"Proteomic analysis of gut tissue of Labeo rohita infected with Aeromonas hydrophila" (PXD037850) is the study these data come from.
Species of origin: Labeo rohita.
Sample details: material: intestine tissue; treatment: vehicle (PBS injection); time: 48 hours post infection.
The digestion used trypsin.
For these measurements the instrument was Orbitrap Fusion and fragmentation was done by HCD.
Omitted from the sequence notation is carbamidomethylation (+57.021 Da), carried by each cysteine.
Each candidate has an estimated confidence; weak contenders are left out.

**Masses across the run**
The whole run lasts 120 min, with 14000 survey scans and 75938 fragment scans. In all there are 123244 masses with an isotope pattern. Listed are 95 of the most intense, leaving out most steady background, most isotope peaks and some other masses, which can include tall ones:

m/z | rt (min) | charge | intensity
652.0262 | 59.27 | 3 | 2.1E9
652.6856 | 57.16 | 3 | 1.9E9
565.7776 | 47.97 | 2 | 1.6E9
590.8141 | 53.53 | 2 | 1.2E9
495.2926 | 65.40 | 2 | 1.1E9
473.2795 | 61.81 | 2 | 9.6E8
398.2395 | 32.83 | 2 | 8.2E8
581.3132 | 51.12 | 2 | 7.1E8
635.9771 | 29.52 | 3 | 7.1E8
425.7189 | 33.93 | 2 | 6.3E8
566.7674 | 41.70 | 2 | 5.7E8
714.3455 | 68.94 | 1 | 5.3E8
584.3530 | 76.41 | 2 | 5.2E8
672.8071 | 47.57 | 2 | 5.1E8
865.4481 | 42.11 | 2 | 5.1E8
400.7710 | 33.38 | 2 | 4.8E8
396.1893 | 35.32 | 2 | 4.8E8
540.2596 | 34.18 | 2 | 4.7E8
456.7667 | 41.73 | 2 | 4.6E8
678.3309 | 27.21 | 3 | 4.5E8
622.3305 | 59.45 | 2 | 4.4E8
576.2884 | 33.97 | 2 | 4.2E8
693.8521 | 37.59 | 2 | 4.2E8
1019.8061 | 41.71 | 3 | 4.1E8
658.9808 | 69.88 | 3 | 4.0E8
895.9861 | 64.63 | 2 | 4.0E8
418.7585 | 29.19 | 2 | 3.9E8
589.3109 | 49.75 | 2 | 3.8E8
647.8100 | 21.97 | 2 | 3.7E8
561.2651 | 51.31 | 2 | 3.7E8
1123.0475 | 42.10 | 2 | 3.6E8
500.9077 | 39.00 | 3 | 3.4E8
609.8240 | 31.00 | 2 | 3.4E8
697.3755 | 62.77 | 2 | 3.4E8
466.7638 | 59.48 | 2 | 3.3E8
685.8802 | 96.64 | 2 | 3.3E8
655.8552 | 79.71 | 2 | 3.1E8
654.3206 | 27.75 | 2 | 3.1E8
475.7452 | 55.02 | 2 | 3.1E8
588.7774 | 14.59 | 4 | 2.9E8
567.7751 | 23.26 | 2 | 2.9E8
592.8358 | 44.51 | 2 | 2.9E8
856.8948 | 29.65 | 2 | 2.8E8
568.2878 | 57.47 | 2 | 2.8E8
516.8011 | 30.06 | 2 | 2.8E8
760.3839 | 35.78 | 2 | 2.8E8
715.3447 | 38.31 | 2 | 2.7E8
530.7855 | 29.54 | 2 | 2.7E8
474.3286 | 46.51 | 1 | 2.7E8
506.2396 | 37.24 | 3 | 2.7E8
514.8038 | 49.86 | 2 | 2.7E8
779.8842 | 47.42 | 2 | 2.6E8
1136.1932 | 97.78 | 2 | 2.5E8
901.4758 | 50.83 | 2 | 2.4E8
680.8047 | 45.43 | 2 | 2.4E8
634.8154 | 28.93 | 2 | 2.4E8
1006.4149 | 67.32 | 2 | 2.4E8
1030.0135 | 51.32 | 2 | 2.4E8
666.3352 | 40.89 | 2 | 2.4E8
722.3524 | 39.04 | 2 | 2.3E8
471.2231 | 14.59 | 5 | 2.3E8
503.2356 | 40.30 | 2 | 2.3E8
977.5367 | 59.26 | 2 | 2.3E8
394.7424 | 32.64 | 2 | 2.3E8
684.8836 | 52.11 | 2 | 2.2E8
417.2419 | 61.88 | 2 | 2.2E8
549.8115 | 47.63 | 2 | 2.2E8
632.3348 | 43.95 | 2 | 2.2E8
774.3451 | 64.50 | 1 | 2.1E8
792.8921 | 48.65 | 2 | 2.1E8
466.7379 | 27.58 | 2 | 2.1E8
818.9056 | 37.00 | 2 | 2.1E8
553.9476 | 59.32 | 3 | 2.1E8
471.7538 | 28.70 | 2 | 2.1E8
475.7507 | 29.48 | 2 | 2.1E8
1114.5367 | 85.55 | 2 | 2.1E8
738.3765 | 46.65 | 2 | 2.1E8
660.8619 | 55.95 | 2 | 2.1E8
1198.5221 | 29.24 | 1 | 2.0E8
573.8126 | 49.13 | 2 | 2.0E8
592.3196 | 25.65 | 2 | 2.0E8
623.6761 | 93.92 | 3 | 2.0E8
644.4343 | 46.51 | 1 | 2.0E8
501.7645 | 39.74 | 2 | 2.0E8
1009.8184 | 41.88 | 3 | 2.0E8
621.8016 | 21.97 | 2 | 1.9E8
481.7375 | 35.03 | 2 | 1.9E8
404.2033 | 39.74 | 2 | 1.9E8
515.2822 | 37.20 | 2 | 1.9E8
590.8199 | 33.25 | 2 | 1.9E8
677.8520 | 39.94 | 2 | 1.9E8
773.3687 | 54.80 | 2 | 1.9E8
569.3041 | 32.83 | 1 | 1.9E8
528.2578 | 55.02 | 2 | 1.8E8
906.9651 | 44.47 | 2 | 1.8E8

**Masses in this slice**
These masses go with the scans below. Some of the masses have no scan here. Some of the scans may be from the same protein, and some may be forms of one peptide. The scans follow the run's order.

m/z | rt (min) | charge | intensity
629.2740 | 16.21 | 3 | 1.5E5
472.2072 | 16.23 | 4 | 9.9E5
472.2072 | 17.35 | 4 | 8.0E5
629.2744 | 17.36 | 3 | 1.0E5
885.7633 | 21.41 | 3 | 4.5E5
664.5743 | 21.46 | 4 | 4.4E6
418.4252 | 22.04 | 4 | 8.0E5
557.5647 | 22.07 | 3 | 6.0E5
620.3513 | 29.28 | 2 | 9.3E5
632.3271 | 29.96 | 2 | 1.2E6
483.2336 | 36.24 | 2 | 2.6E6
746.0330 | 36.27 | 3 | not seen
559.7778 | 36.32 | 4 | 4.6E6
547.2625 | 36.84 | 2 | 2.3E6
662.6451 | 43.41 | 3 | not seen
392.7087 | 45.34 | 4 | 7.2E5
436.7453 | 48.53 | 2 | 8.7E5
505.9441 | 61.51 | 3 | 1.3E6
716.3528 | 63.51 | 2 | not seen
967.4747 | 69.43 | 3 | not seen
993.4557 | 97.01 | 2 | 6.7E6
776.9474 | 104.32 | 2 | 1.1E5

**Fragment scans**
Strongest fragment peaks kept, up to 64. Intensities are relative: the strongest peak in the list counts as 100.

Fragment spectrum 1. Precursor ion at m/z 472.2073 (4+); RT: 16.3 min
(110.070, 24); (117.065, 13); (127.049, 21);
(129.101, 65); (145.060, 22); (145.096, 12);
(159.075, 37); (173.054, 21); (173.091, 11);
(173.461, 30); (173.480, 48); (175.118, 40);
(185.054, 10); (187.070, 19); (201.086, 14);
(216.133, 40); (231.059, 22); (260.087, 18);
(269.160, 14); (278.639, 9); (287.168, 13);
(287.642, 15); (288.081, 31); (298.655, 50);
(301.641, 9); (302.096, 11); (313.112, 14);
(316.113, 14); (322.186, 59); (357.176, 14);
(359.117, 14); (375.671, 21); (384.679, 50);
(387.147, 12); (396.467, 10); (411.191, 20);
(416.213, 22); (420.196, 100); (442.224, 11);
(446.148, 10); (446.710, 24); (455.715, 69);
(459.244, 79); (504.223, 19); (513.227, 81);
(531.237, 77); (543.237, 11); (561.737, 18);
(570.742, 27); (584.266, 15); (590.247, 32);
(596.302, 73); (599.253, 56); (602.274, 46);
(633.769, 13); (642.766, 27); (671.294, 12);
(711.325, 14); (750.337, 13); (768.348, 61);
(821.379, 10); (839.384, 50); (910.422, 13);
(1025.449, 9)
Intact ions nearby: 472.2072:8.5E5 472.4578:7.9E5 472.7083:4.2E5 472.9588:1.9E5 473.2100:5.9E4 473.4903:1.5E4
What each peak is: 175.118 y1+ +R | 322.186 y2+ +F | 459.244 y3+ +H | 596.302 y4+ +H | 298.655 y4++ | 711.325 y5+ +D | 768.348 y6+ +G | 384.679 y6++ | 839.384 y7+ +A | 420.196 y7++ | 910.422 y8+ +A | 455.715 y8++ | 1025.449 y9+ +D | 513.227 y9++ | 570.742 y10++ +D | 599.253 y11++ +G | 642.766 y12++ +S | 216.133 b2+ +SK | 287.168 b3+ +A | 416.213 b4+ +E | 531.237 b5+ +D | 602.274 b6+ +A | 301.641 b6++ | 750.337 y6-H2O+ | 375.671 y6-H2O++ | 821.379 y7-H2O+ | 411.191 y7-H2O++ | 446.710 y8-H2O++ | 504.223 y9-H2O++ | 561.737 y10-H2O++ | 590.247 y11-H2O++ | 269.160 b3-H2O+ | 584.266 b6-H2O+ | 671.294 b7-H2O+ | 117.065 int. SG-CO | 127.049 int. SG-H2O | 145.060 int. SG | 159.075 int. AS | 173.054 int. GD | 173.091 int. AE-CO | 187.070 int. DA | 201.086 int. AE | 231.059 int. DD | 260.087 int. SGD | 288.081 int. GDD | 302.096 int. DDA | 316.113 int. AED | 359.117 int. GDDA | 387.147 int. AEDA | 110.070 H immonium
Proposed peptide: SKAEDASGDDAAGDHHFR (99%)

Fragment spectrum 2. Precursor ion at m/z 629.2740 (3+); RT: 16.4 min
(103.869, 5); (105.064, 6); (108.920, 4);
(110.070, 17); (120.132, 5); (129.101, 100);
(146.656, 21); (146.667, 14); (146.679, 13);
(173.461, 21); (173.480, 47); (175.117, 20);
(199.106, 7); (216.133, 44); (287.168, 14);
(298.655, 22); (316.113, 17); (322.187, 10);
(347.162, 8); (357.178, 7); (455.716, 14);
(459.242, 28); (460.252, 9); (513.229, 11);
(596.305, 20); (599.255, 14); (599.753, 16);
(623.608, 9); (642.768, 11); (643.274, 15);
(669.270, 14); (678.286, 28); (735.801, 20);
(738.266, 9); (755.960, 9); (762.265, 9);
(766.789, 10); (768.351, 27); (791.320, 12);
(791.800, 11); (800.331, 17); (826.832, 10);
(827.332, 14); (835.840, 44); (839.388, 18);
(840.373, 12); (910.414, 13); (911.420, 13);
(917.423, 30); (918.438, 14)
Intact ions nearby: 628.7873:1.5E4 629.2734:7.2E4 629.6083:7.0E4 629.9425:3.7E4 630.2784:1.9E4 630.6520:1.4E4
The same neutral mass as scan 1, in a different charge state and at about the same time. The peaks in common include that scan's y4++, y6+, y7+, y8+, y8++, y9++, y11++ and y12++.
What each peak is: 175.117 y1+ +R | 322.187 y2+ +F | 459.242 y3+ +H | 596.305 y4+ +H | 298.655 y4++ | 768.351 y6+ +GD | 839.388 y7+ +A | 910.414 y8+ +A | 455.716 y8++ | 513.229 y9++ +D | 599.255 y11++ +GD | 642.768 y12++ +S | 678.286 y13++ +A | 735.801 y14++ +D | 800.331 y15++ +E | 835.840 y16++ +A | 216.133 b2+ +SK | 287.168 b3+ +A | 347.162 y5-H2O++ | 791.320 y15-H2O++ | 791.800 y15-NH3++ | 826.832 y16-H2O++ | 827.332 y16-NH3++ | 199.106 b2-NH3+ | 316.113 int. AED | 110.070 H immonium | 599.753 y11++ M+1 | 643.274 y12++ M+1 | 911.420 y8+ M+1
Proposed peptide: SKAEDASGDDAAGDHHFR (99%)

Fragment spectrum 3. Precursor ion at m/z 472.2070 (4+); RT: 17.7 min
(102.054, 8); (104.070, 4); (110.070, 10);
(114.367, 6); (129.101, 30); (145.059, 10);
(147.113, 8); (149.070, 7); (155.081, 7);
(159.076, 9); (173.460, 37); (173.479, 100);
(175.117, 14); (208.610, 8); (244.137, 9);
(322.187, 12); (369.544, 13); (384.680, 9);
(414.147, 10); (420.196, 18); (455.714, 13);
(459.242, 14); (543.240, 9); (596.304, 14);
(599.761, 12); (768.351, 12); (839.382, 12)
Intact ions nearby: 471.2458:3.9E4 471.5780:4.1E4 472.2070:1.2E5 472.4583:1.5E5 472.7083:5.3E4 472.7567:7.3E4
Same precursor as scan 1. Recurring here: that scan's y2+, y3+, y4+, y6+, y6++, y7+, y7++ and y8++.
What each peak is: 175.117 y1+ +R | 322.187 y2+ +F | 459.242 y3+ +H | 596.304 y4+ +H | 768.351 y6+ +GD | 384.680 y6++ | 839.382 y7+ +A | 420.196 y7++ | 455.714 y8++ +A | 208.610 b4++ | 102.054 E immonium | 110.070 H immonium
Proposed peptide: SKAEDASGDDAAGDHHFR (90%)

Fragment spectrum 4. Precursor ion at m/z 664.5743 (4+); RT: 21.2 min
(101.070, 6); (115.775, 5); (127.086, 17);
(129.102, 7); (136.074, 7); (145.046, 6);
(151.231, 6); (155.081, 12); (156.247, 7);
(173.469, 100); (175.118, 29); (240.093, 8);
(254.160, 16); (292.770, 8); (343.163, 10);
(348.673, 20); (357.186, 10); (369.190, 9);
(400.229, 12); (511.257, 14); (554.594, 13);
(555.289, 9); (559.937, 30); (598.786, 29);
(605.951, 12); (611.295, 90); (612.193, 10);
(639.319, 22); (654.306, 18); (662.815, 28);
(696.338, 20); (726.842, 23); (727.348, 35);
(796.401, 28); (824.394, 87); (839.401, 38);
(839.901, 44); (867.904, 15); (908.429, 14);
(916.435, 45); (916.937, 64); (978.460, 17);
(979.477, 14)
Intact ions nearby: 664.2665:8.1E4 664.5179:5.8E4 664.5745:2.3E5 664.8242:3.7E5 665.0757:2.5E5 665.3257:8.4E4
What each peak is: 175.118 y1+ +R | 555.289 y5+ | 598.786 y12++ | 662.815 y13++ +Q | 726.842 y14++ +Q | 839.401 y16++ +PQ | 559.937 y16+++ | 867.904 y17++ +G | 916.435 y18++ +P | 611.295 y18+++ | 254.160 b2+ +RP | 511.257 b4+ +EQ | 639.319 b5+ +Q | 696.338 b6+ +G | 348.673 b6++ | 824.394 b7+ +Q | 978.460 b9+ +PG | 343.163 y3-H2O+ | 654.306 y13-NH3++ | 796.401 a7+ | 127.086 int. PG-CO | 155.081 int. PG | 101.070 Q immonium | 727.348 y14++ M+1 | 839.901 y16++ M+1 | 916.937 y18++ M+1
Proposed peptide: RPEQQGQPGPQQQGGQGEGRPPADR (99%)

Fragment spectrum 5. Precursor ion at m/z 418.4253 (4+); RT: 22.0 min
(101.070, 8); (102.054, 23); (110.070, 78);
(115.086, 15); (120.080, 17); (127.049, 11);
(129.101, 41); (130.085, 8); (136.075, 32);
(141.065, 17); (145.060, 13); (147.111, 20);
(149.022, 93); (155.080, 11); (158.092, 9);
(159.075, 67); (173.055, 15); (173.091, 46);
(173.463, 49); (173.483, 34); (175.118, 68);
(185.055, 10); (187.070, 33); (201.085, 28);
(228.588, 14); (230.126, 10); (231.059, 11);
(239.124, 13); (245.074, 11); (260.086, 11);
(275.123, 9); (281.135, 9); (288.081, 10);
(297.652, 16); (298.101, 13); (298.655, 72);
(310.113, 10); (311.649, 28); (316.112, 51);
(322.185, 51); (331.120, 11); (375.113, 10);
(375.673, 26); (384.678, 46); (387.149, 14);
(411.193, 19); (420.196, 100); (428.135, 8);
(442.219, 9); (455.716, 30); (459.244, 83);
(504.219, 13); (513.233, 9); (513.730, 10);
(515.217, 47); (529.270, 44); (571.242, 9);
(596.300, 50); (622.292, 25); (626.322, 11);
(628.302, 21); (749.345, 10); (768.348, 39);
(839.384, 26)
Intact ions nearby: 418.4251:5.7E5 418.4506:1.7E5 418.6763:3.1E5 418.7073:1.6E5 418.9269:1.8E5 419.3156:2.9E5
Compared with scan 3, this peptide measures about 215.13 Da lighter. Shared peaks include that scan's y2+, y3+, y4+, y6+, y6++, y7+, y7++ and y8++.
What each peak is: 175.118 y1+ +R | 322.185 y2+ +F | 459.244 y3+ +H | 230.126 y3++ | 596.300 y4+ +H | 298.655 y4++ | 768.348 y6+ +GD | 384.678 y6++ | 839.384 y7+ +A | 420.196 y7++ | 455.716 y8++ +A | 513.233 y9++ +D | 201.085 b2+ +AE | 316.112 b3+ +D | 387.149 b4+ +A | 158.092 y1-NH3+ | 442.219 y3-NH3+ | 375.673 y6-H2O++ | 411.193 y7-H2O++ | 504.219 y9-H2O++ | 298.101 b3-H2O+ | 173.091 a2+ | 127.049 int. SG-H2O | 141.065 int. AS-H2O | 145.060 int. SG | 159.075 int. AS | 173.055 int. GD | 187.070 int. DA | 231.059 int. DD | 245.074 int. ED | 260.086 int. SGD | 275.123 int. HH | 288.081 int. GDD | 310.113 int. GDH | 331.120 int. DASG | 375.113 int. SGDD | 102.054 E immonium | 110.070 H immonium | 120.080 F immonium | 513.730 y9++ M+1
Proposed peptide: AEDASGDDAAGDHHFR (99%)

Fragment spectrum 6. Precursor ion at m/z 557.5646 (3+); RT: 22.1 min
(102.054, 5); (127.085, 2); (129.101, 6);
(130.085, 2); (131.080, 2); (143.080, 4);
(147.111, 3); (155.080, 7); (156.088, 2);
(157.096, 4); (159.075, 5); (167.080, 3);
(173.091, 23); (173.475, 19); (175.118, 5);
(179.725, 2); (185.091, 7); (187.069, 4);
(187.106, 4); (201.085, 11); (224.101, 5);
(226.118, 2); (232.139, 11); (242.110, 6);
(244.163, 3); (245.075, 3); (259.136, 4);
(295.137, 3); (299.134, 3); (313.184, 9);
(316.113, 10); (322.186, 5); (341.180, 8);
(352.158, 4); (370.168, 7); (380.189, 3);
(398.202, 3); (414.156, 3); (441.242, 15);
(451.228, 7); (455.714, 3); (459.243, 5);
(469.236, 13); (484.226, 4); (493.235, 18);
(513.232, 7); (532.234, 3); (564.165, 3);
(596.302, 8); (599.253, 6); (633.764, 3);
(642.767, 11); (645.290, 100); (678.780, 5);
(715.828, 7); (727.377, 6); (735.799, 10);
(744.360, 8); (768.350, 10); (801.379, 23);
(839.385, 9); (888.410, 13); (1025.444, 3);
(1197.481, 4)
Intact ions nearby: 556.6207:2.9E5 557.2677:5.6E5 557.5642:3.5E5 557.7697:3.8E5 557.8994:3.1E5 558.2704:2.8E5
Same neutral mass as scan 5, at another charge and at about the same time. The peaks in common include that scan's y1+, y2+, y3+, y4+, y6+, y7+, y8++ and y9++.
What each peak is: 175.118 y1+ +R | 322.186 y2+ +F | 459.243 y3+ +H | 596.302 y4+ +H | 768.350 y6+ +GD | 839.385 y7+ +A | 455.714 y8++ +A | 1025.444 y9+ +D | 513.232 y9++ | 1197.481 y11+ +GD | 599.253 y11++ | 642.767 y12++ +S | 735.799 y14++ +DA | 201.085 b2+ +AE | 316.113 b3+ +D | 633.764 y12-H2O++ | 173.091 a2+ | 102.054 E immonium
Proposed peptide: AEDASGDDAAGDHHFR (99%)

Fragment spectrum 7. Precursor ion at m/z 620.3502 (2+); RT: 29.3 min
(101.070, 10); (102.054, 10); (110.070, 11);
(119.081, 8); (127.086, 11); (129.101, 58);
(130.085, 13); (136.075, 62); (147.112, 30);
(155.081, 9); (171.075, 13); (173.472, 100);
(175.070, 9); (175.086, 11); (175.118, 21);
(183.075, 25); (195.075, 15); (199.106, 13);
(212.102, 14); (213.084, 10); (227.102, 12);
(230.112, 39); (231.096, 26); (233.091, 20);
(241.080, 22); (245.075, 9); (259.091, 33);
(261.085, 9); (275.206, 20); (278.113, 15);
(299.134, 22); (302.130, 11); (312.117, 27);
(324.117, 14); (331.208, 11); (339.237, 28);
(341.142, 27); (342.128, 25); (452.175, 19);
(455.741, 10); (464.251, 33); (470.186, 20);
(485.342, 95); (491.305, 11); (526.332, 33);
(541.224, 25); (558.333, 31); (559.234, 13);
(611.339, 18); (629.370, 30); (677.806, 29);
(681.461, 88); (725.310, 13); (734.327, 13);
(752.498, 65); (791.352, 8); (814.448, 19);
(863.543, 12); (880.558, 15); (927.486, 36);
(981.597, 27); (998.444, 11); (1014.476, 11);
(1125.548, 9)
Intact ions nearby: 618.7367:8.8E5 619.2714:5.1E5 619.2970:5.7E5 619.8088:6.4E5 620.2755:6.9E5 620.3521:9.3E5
What each peak is: 147.112 y1+ +K | 275.206 y2+ +K | 485.342 y4+ +PL | 681.461 y6+ +PV | 752.498 y7+ +A | 880.558 y8+ +Q | 981.597 y9+ +T | 491.305 y9++ | 259.091 b2+ +EE | 559.234 b5+ +TQA | 129.101 y1-H2O+ | 130.085 y1-NH3+ | 241.080 b2-H2O+ | 342.128 b3-H2O+ | 470.186 b4-H2O+ | 541.224 b5-H2O+ | 102.054 a1+ | 231.096 a2+ | 611.339 prec-H2O++ | 339.237 int. PLK | 101.070 Q immonium
Proposed peptide: EETQAPVPLKK (99%)

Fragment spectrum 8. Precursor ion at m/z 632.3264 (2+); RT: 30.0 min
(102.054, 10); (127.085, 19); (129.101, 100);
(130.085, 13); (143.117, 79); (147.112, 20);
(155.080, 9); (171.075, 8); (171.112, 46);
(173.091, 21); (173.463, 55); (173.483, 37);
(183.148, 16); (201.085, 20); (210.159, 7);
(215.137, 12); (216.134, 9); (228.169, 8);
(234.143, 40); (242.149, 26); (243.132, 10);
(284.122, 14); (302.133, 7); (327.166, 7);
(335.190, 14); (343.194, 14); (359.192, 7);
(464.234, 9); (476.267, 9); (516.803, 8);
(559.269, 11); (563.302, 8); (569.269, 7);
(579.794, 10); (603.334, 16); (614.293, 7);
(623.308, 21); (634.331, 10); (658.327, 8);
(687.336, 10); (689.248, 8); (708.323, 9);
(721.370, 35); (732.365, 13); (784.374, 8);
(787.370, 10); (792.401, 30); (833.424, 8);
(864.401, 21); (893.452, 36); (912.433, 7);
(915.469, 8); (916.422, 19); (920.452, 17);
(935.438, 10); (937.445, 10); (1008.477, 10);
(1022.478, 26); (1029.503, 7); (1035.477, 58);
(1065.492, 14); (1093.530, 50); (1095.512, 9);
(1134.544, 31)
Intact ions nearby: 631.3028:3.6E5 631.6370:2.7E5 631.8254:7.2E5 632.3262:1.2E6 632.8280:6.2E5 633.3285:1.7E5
What each peak is: 147.112 y1+ +K | 234.143 y2+ +S | 335.190 y3+ +T | 464.234 y4+ +E | 563.302 y5+ +V | 634.331 y6+ +A | 721.370 y7+ +S | 792.401 y8+ +A | 893.452 y9+ +T | 1093.530 y11+ +AE | 171.112 b2+ +AV | 242.149 b3+ +A | 129.101 y1-H2O+ | 130.085 y1-NH3+ | 216.134 y2-H2O+ | 143.117 a2+ | 284.122 int. AET-H2O | 302.133 int. AET | 102.054 E immonium
Proposed peptide: AVAETASAVETSK (99%)

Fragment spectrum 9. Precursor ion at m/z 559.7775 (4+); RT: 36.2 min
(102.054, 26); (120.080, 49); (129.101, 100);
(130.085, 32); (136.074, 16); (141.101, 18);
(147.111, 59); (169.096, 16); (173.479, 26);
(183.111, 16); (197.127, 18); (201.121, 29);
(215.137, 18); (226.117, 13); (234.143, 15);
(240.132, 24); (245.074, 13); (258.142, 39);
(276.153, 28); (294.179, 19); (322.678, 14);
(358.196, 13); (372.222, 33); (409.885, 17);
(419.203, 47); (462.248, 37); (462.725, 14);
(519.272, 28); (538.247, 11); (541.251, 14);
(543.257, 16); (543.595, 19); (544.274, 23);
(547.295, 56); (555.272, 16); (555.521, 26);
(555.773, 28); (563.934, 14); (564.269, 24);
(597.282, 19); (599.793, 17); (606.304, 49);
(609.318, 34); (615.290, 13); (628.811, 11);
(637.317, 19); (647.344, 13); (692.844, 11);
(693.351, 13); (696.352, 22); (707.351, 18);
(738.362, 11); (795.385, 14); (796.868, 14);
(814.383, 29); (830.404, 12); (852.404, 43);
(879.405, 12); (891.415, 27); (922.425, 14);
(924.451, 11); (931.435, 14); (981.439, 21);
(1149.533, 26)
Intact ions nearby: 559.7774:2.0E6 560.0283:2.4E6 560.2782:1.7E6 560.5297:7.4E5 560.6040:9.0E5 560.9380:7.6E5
What each peak is: 147.111 y1+ +K | 276.153 y2+ +E | 462.248 y4+ +SV | 609.318 y5+ +F | 738.362 y6+ +E | 795.385 y7+ +G | 852.404 y8+ +G | 981.439 y9+ +E | 1149.533 y11+ +PA | 796.868 y15++ | 563.934 y16+++ +P | 419.203 b3+ +RFD | 547.295 b4+ +K | 322.678 b5++ +P | 358.196 b6++ +A | 830.404 b7+ +D | 544.274 b9++ +EK | 692.844 b12++ +PAE | 814.383 b15++ +GGE | 543.257 b15+++ | 931.435 b17++ +FS | 129.101 y1-H2O+ | 130.085 y1-NH3+ | 258.142 y2-H2O+ | 879.405 b16-NH3++ | 922.425 b17-H2O++ | 555.272 prec-H2O++++ | 555.521 prec-NH3++++ | 141.101 int. PA-CO | 169.096 int. PA | 245.074 int. DE | 102.054 E immonium | 120.080 F immonium | 543.595 b15+++ M+1 | 555.773 prec-NH3++++ M+1 | 564.269 y16+++ M+1 | 693.351 b12++ M+1
Proposed peptide: RFDKPADEKPAEGGEFSVEK (99%)
Probable second peptide in the scan: ELEKDVSGDTSGDLSK/3 at m/z 560.60, with 234.143 y2+ | 519.272 y5+ | 606.304 y6+ | 615.290 b5+ | 707.351 y7+

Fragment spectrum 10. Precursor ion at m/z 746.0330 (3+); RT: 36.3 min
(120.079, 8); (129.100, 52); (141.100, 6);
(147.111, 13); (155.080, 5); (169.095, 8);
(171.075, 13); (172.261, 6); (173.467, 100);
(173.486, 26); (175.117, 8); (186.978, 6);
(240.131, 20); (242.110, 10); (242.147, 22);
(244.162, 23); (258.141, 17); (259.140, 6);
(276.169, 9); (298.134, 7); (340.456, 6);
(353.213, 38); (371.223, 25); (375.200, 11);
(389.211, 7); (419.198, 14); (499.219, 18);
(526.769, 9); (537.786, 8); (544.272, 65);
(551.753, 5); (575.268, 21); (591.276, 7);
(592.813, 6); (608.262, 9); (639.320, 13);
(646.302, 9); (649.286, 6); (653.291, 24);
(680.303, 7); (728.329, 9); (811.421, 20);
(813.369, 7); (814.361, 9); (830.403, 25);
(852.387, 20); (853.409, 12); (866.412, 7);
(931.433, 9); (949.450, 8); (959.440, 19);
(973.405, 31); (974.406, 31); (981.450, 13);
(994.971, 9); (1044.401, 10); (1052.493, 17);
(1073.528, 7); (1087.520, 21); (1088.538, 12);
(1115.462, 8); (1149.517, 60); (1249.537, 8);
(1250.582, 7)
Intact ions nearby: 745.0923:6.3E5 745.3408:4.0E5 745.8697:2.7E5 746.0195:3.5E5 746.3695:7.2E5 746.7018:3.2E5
The same neutral mass as scan 9, in a different charge state and at about the same time. Shared peaks include that scan's b3+, b7+, b9++, b17++, y1+, y8+, y9+ and y11+.
What each peak is: 147.111 y1+ +K | 852.387 y8+ | 981.450 y9+ +E | 1052.493 y10+ +A | 1149.517 y11+ +P | 575.268 y11++ | 639.320 y12++ +K | 419.198 b3+ +RFD | 830.403 b7+ | 959.440 b8+ +E | 1087.520 b9+ +K | 544.272 b9++ | 592.813 b10++ +P | 931.433 b17++ | 129.100 y1-H2O+ | 258.141 y2-H2O+ | 813.369 b7-NH3+ | 298.134 int. PAE | 120.079 F immonium
Proposed peptide: RFDKPADEKPAEGGEFSVEK (90%)

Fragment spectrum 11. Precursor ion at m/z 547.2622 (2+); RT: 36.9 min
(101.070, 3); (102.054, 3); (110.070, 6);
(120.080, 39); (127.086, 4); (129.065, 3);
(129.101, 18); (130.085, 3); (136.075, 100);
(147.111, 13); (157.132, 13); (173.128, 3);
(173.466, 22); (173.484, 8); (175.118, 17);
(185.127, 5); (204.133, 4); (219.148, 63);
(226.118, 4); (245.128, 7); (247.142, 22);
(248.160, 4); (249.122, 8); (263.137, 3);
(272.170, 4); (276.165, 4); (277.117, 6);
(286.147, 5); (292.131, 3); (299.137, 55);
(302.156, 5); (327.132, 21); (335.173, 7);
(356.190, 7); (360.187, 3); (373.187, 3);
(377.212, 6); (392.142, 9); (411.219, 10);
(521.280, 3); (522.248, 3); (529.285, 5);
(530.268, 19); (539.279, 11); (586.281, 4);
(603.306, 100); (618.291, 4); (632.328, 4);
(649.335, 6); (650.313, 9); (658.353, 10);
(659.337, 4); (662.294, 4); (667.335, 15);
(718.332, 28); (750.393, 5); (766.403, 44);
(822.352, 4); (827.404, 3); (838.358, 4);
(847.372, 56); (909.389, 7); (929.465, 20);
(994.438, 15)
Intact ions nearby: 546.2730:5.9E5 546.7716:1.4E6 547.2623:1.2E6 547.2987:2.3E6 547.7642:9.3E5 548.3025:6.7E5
What each peak is: 175.118 y1+ +R | 276.165 y2+ +T | 377.212 y3+ +T | 603.306 y5+ +PE | 302.156 y5++ | 718.332 y6+ +D | 847.372 y7+ +E | 994.438 y8+ +F | 247.142 b2+ +VF | 360.187 y3-NH3+ | 586.281 y5-NH3+ | 219.148 a2+ | 392.142 int. FED | 102.054 E immonium | 120.080 F immonium
Proposed peptide: VFEDPETTR (99%)
Probable second peptide in the scan: YYVQQYTK/2 at m/z 546.77, with 147.111 y1+ | 248.160 y2+ | 327.132 b2+ | 411.219 y3+ | 539.279 y4+ | 667.335 y5+ | 766.403 y6+ | 929.465 y7+

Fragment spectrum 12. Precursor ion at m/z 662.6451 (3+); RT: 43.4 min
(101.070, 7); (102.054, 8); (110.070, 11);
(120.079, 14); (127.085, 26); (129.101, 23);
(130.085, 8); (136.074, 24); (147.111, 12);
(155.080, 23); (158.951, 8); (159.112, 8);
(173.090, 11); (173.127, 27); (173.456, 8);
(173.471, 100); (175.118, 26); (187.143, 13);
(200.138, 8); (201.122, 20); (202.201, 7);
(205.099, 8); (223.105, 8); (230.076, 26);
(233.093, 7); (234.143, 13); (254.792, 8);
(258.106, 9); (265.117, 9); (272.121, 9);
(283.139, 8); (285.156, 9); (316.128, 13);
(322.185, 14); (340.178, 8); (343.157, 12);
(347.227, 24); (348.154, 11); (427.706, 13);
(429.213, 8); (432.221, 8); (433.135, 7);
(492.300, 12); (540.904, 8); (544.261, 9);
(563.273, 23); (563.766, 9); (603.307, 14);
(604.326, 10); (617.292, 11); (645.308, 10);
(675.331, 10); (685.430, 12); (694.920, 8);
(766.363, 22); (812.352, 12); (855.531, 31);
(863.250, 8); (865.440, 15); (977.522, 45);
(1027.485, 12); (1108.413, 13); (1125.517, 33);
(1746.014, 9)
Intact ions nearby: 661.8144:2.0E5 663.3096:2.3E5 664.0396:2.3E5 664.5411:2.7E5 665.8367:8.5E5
What each peak is: -
Proposed peptide: unassigned

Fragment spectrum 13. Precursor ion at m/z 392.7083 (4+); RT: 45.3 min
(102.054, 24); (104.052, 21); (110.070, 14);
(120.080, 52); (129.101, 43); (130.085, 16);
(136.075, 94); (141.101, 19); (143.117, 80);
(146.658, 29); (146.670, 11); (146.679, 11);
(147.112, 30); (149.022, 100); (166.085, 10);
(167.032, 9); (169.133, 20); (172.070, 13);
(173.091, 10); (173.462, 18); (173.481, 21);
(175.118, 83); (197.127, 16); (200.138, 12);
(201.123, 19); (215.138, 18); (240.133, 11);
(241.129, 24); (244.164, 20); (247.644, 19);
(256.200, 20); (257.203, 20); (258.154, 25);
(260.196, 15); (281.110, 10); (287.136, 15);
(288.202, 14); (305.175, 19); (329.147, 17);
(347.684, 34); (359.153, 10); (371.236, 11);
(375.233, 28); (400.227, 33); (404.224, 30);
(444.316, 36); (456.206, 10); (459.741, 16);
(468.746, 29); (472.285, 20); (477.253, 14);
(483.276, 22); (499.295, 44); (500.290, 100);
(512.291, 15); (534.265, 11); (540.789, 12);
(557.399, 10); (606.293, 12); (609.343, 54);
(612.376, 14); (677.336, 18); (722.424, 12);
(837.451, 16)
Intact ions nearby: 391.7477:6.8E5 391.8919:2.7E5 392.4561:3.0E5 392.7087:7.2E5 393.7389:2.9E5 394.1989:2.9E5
What each peak is: 175.118 y1+ +R | 288.202 y2+ +L | 375.233 y3+ +S | 512.291 y4+ +H | 609.343 y5+ +P | 305.175 y5++ | 722.424 y6+ +I | 837.451 y7+ +D | 483.276 y8++ +K | 540.789 y9++ +D | 247.644 y4-H2O++ | 200.138 a2+ | 359.153 int. DKD | 456.206 int. PDKD | 110.070 H immonium | 136.075 Y immonium
Proposed peptide: NLYPDKDIPHSLR (90%)

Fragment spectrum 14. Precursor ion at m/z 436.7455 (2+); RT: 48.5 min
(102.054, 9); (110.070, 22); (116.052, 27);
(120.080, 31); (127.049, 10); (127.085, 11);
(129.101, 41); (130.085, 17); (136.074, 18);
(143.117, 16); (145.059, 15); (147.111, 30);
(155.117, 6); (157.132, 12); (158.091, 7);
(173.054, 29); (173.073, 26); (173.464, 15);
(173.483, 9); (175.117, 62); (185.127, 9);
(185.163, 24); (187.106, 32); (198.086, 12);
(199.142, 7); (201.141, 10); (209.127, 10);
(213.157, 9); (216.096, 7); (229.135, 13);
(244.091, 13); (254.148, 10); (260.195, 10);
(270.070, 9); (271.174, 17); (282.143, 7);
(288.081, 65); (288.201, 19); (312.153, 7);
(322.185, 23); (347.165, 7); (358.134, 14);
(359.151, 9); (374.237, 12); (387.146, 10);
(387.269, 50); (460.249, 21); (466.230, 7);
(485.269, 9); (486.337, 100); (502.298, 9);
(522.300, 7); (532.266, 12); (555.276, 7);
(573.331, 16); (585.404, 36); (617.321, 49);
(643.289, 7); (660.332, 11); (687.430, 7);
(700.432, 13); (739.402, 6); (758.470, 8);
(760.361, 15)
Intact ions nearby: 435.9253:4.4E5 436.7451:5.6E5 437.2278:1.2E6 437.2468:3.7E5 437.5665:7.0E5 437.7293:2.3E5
What each peak is: 175.117 y1+ +R | 288.201 y2+ +L | 387.269 y3+ +V | 486.337 y4+ +V | 585.404 y5+ +V | 700.432 y6+ +D | 173.054 b2+ +DG | 288.081 b3+ +D | 387.146 b4+ +V | 158.091 y1-NH3+ | 271.174 y2-NH3+ | 270.070 b3-H2O+ | 145.059 a2+ | 359.151 a4+
Proposed peptide: DGDVVVLR (99%)

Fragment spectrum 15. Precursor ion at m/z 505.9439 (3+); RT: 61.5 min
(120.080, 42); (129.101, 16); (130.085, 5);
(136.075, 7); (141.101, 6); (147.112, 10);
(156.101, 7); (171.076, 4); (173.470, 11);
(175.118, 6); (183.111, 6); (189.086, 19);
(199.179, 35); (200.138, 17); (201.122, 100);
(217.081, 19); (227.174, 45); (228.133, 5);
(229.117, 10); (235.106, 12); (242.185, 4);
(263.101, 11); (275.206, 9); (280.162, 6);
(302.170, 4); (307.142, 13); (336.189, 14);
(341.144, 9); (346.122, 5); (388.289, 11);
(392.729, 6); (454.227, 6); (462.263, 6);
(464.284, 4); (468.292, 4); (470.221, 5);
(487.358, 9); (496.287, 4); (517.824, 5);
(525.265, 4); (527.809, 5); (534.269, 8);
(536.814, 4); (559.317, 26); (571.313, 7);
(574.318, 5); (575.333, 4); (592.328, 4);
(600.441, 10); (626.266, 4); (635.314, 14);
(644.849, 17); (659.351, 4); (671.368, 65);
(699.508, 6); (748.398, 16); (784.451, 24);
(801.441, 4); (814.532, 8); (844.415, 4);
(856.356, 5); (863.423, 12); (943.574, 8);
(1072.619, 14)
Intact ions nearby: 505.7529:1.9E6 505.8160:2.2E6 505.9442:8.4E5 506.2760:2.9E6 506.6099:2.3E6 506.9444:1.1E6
What each peak is: 175.118 y1+ +R | 462.263 y4+ +SSL | 559.317 y5+ +P | 280.162 y5++ | 801.441 y7+ +EI | 571.313 y10++ +PDK | 644.849 y11++ +F | 228.133 b2+ +NL | 844.415 b7+ | 200.138 a2+ | 470.221 int. PDKE | 120.080 F immonium
Proposed peptide: NLFPDKEIPSSLR (99%)
Probable second peptide in the scan: FDLTNICK/2 at m/z 505.75, with 147.112 y1+ | 263.101 b2+ | 307.142 y2+ | 534.269 y4+ | 635.314 y5+ | 748.398 y6+ | 863.423 y7+

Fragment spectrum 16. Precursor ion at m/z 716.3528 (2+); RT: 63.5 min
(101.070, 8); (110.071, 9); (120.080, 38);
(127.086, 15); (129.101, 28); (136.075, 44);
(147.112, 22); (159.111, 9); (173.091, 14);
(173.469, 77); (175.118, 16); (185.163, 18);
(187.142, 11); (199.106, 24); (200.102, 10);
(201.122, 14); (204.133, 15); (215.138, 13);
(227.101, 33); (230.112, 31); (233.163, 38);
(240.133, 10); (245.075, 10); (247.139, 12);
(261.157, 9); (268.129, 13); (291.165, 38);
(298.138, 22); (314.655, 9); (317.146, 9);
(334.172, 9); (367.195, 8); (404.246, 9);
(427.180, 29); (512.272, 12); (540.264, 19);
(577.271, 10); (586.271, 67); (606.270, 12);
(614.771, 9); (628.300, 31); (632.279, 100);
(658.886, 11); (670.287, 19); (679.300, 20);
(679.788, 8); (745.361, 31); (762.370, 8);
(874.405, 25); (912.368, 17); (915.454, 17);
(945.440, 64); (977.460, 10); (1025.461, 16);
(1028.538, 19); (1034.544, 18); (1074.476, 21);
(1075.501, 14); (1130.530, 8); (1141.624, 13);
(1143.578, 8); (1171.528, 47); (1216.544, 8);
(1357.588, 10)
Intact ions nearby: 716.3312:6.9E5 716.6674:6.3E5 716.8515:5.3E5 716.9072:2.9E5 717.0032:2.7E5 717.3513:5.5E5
What each peak is: 175.118 y1+ +R | 632.279 y5+ | 745.361 y6+ +L | 874.405 y7+ +E | 945.440 y8+ +A | 1074.476 y9+ +E | 1171.528 y10+ +P | 586.271 y10++ | 261.157 b2+ +FL | 577.271 y10-H2O++ | 233.163 a2+ | 298.138 int. PEA | 427.180 int. PEAE | 540.264 int. PEAEL | 120.080 F immonium
Proposed peptide: FLPEAELPECAR (99%)

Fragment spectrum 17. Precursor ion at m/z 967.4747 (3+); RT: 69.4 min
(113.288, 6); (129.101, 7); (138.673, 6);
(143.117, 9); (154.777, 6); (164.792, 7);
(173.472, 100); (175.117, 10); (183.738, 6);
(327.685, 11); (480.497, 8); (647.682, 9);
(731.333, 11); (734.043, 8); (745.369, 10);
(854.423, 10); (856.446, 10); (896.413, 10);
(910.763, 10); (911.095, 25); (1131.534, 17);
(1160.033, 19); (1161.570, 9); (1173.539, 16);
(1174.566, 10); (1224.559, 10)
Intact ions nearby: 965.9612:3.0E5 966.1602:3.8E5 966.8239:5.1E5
What each peak is: -
Proposed peptide: no peptide assigned

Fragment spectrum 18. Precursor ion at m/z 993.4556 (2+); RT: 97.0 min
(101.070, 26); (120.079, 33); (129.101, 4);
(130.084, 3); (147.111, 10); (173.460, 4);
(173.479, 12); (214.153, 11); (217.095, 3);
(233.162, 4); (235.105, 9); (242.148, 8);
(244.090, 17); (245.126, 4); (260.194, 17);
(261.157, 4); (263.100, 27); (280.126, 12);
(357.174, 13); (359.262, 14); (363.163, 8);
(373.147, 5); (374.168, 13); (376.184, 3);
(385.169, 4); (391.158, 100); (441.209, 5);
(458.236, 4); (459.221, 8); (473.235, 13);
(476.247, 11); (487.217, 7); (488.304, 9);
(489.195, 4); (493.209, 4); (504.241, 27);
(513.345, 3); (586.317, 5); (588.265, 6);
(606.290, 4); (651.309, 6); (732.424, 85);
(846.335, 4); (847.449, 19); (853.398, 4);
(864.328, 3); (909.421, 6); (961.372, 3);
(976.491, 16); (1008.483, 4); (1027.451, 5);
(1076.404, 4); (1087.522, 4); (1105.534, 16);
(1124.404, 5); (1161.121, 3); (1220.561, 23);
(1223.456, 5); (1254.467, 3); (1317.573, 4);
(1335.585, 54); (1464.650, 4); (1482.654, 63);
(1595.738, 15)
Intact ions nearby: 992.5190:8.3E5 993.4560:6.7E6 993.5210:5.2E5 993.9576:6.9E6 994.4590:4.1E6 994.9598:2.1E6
What each peak is: 147.111 y1+ +K | 260.194 y2+ +L | 359.262 y3+ +V | 488.304 y4+ +E | 732.424 y6+ +PF | 847.449 y7+ +D | 976.491 y8+ +E | 1105.534 y9+ +E | 1220.561 y10+ +D | 1335.585 y11+ +D | 1482.654 y12+ +F | 1595.738 y13+ +L | 263.100 b2+ +FD | 391.158 b3+ +Q | 504.241 b4+ +L | 651.309 b5+ +F | 1254.467 b10+ | 129.101 y1-H2O+ | 130.084 y1-NH3+ | 1087.522 y9-H2O+ | 1317.573 y11-H2O+ | 1464.650 y12-H2O+ | 853.398 y14-H2O++ | 373.147 b3-H2O+ | 487.217 b4-NH3+ | 864.328 b7-NH3+ | 235.105 a2+ | 363.163 a3+ | 476.247 a4+ | 214.153 int. QL-CO | 233.162 int. LF-CO | 242.148 int. QL | 244.090 int. DQ | 245.126 int. PF | 261.157 int. LF | 357.174 int. DQL | 374.168 int. PFE | 376.184 int. LFD | 473.235 int. PFEV | 489.195 int. EDPF | 586.317 int. PFEVL | 101.070 Q immonium | 120.079 F immonium
Proposed peptide: FDQLFDDEEDPFEVLK (99%)

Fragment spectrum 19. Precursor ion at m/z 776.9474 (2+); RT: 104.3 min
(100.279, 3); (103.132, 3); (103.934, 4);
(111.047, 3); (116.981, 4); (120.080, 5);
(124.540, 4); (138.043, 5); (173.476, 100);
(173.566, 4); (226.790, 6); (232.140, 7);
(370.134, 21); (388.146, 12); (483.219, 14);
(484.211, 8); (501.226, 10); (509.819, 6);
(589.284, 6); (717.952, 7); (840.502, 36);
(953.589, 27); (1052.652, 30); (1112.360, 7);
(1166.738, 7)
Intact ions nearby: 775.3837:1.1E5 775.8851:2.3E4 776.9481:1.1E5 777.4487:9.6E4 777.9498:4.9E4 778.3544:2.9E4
What each peak is: 232.140 y2+ +GR | 840.502 y7+ | 953.589 y8+ +L | 1052.652 y9+ +V | 388.146 b4+ | 501.226 b5+ +L | 370.134 b4-H2O+ | 483.219 b5-H2O+
Proposed peptide: [Acetyl]-SGNSLVLPIVLWGR (90%)

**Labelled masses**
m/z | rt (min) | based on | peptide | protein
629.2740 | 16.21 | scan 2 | SKAEDASGDDAAGDHHFR | Plasminogen activator inhibitor 1 RNA-binding-like isoform X1 (A0A498NU78)
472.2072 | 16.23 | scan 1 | SKAEDASGDDAAGDHHFR | Plasminogen activator inhibitor 1 RNA-binding-like isoform X1 (A0A498NU78)
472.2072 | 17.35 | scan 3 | SKAEDASGDDAAGDHHFR | Plasminogen activator inhibitor 1 RNA-binding-like isoform X1 (A0A498NU78)
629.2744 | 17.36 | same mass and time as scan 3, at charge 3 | SKAEDASGDDAAGDHHFR | Plasminogen activator inhibitor 1 RNA-binding-like isoform X1 (A0A498NU78)
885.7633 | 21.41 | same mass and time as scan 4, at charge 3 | RPEQQGQPGPQQQGGQGEGRPPADR | Plasminogen activator inhibitor 1 RNA-binding-like isoform X1 (A0A498NU78)
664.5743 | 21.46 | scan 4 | RPEQQGQPGPQQQGGQGEGRPPADR | Plasminogen activator inhibitor 1 RNA-binding-like isoform X1 (A0A498NU78)
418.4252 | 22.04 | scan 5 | AEDASGDDAAGDHHFR | Plasminogen activator inhibitor 1 RNA-binding-like isoform X1 (A0A498NU78)
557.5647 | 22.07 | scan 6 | AEDASGDDAAGDHHFR | Plasminogen activator inhibitor 1 RNA-binding-like isoform X1 (A0A498NU78)
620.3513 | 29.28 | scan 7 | EETQAPVPLKK | Plasminogen activator inhibitor 1 RNA-binding-like isoform X1 (A0A498NU78)
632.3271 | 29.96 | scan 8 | AVAETASAVETSK | t-SNARE coiled-coil homology domain-containing protein (A0ABQ8M6G6)
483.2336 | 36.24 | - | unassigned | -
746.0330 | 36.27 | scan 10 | RFDKPADEKPAEGGEFSVEK | Plasminogen activator inhibitor 1 RNA-binding-like isoform X1 (A0A498NU78)
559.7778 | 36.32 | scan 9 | RFDKPADEKPAEGGEFSVEK | Plasminogen activator inhibitor 1 RNA-binding-like isoform X1 (A0A498NU78)
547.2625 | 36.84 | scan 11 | VFEDPETTR | EIF3E
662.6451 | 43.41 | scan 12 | unassigned | -
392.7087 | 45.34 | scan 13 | NLYPDKDIPHSLR | a variant or close relative of EIF3E
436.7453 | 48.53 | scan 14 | DGDVVVLR | DDI1-like protein (A0A498L5Z7)
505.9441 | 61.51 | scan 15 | NLFPDKEIPSSLR | EIF3E
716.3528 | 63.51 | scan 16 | FLPEAELPECAR | DDI1-like protein (A0A498L5Z7)
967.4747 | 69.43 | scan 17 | unassigned | -
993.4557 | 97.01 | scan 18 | FDQLFDDEEDPFEVLK | Plasminogen activator inhibitor 1 RNA-binding-like isoform X1 (A0A498NU78)
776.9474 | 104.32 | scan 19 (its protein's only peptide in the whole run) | [Acetyl]-SGNSLVLPIVLWGR | WD repeat-containing protein 7 (A0ABQ8LMP1) (rests on one peptide)

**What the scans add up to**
- Scans 1, 2, 3, 4, 5, 6, 7, 9, 10 and 18: 6 peptides of Plasminogen activator inhibitor 1 RNA-binding-like isoform X1 (ROHU_003693, A0A498NU78). These scans cover residues 17-32, 74-84, 93-117, 128-147 and 296-313 of its 381 residues.
- Scans 11, 13 and 15: 3 peptides of Eukaryotic translation initiation factor 3 subunit E (EIF3E, A0A498LFI9) or of its close relatives.
- Scans 14 and 16: 2 peptides of DDI1-like protein (ROHU_011739, A0A498L5Z7). These scans cover residues 68-75 and 363-374 of its 913 residues.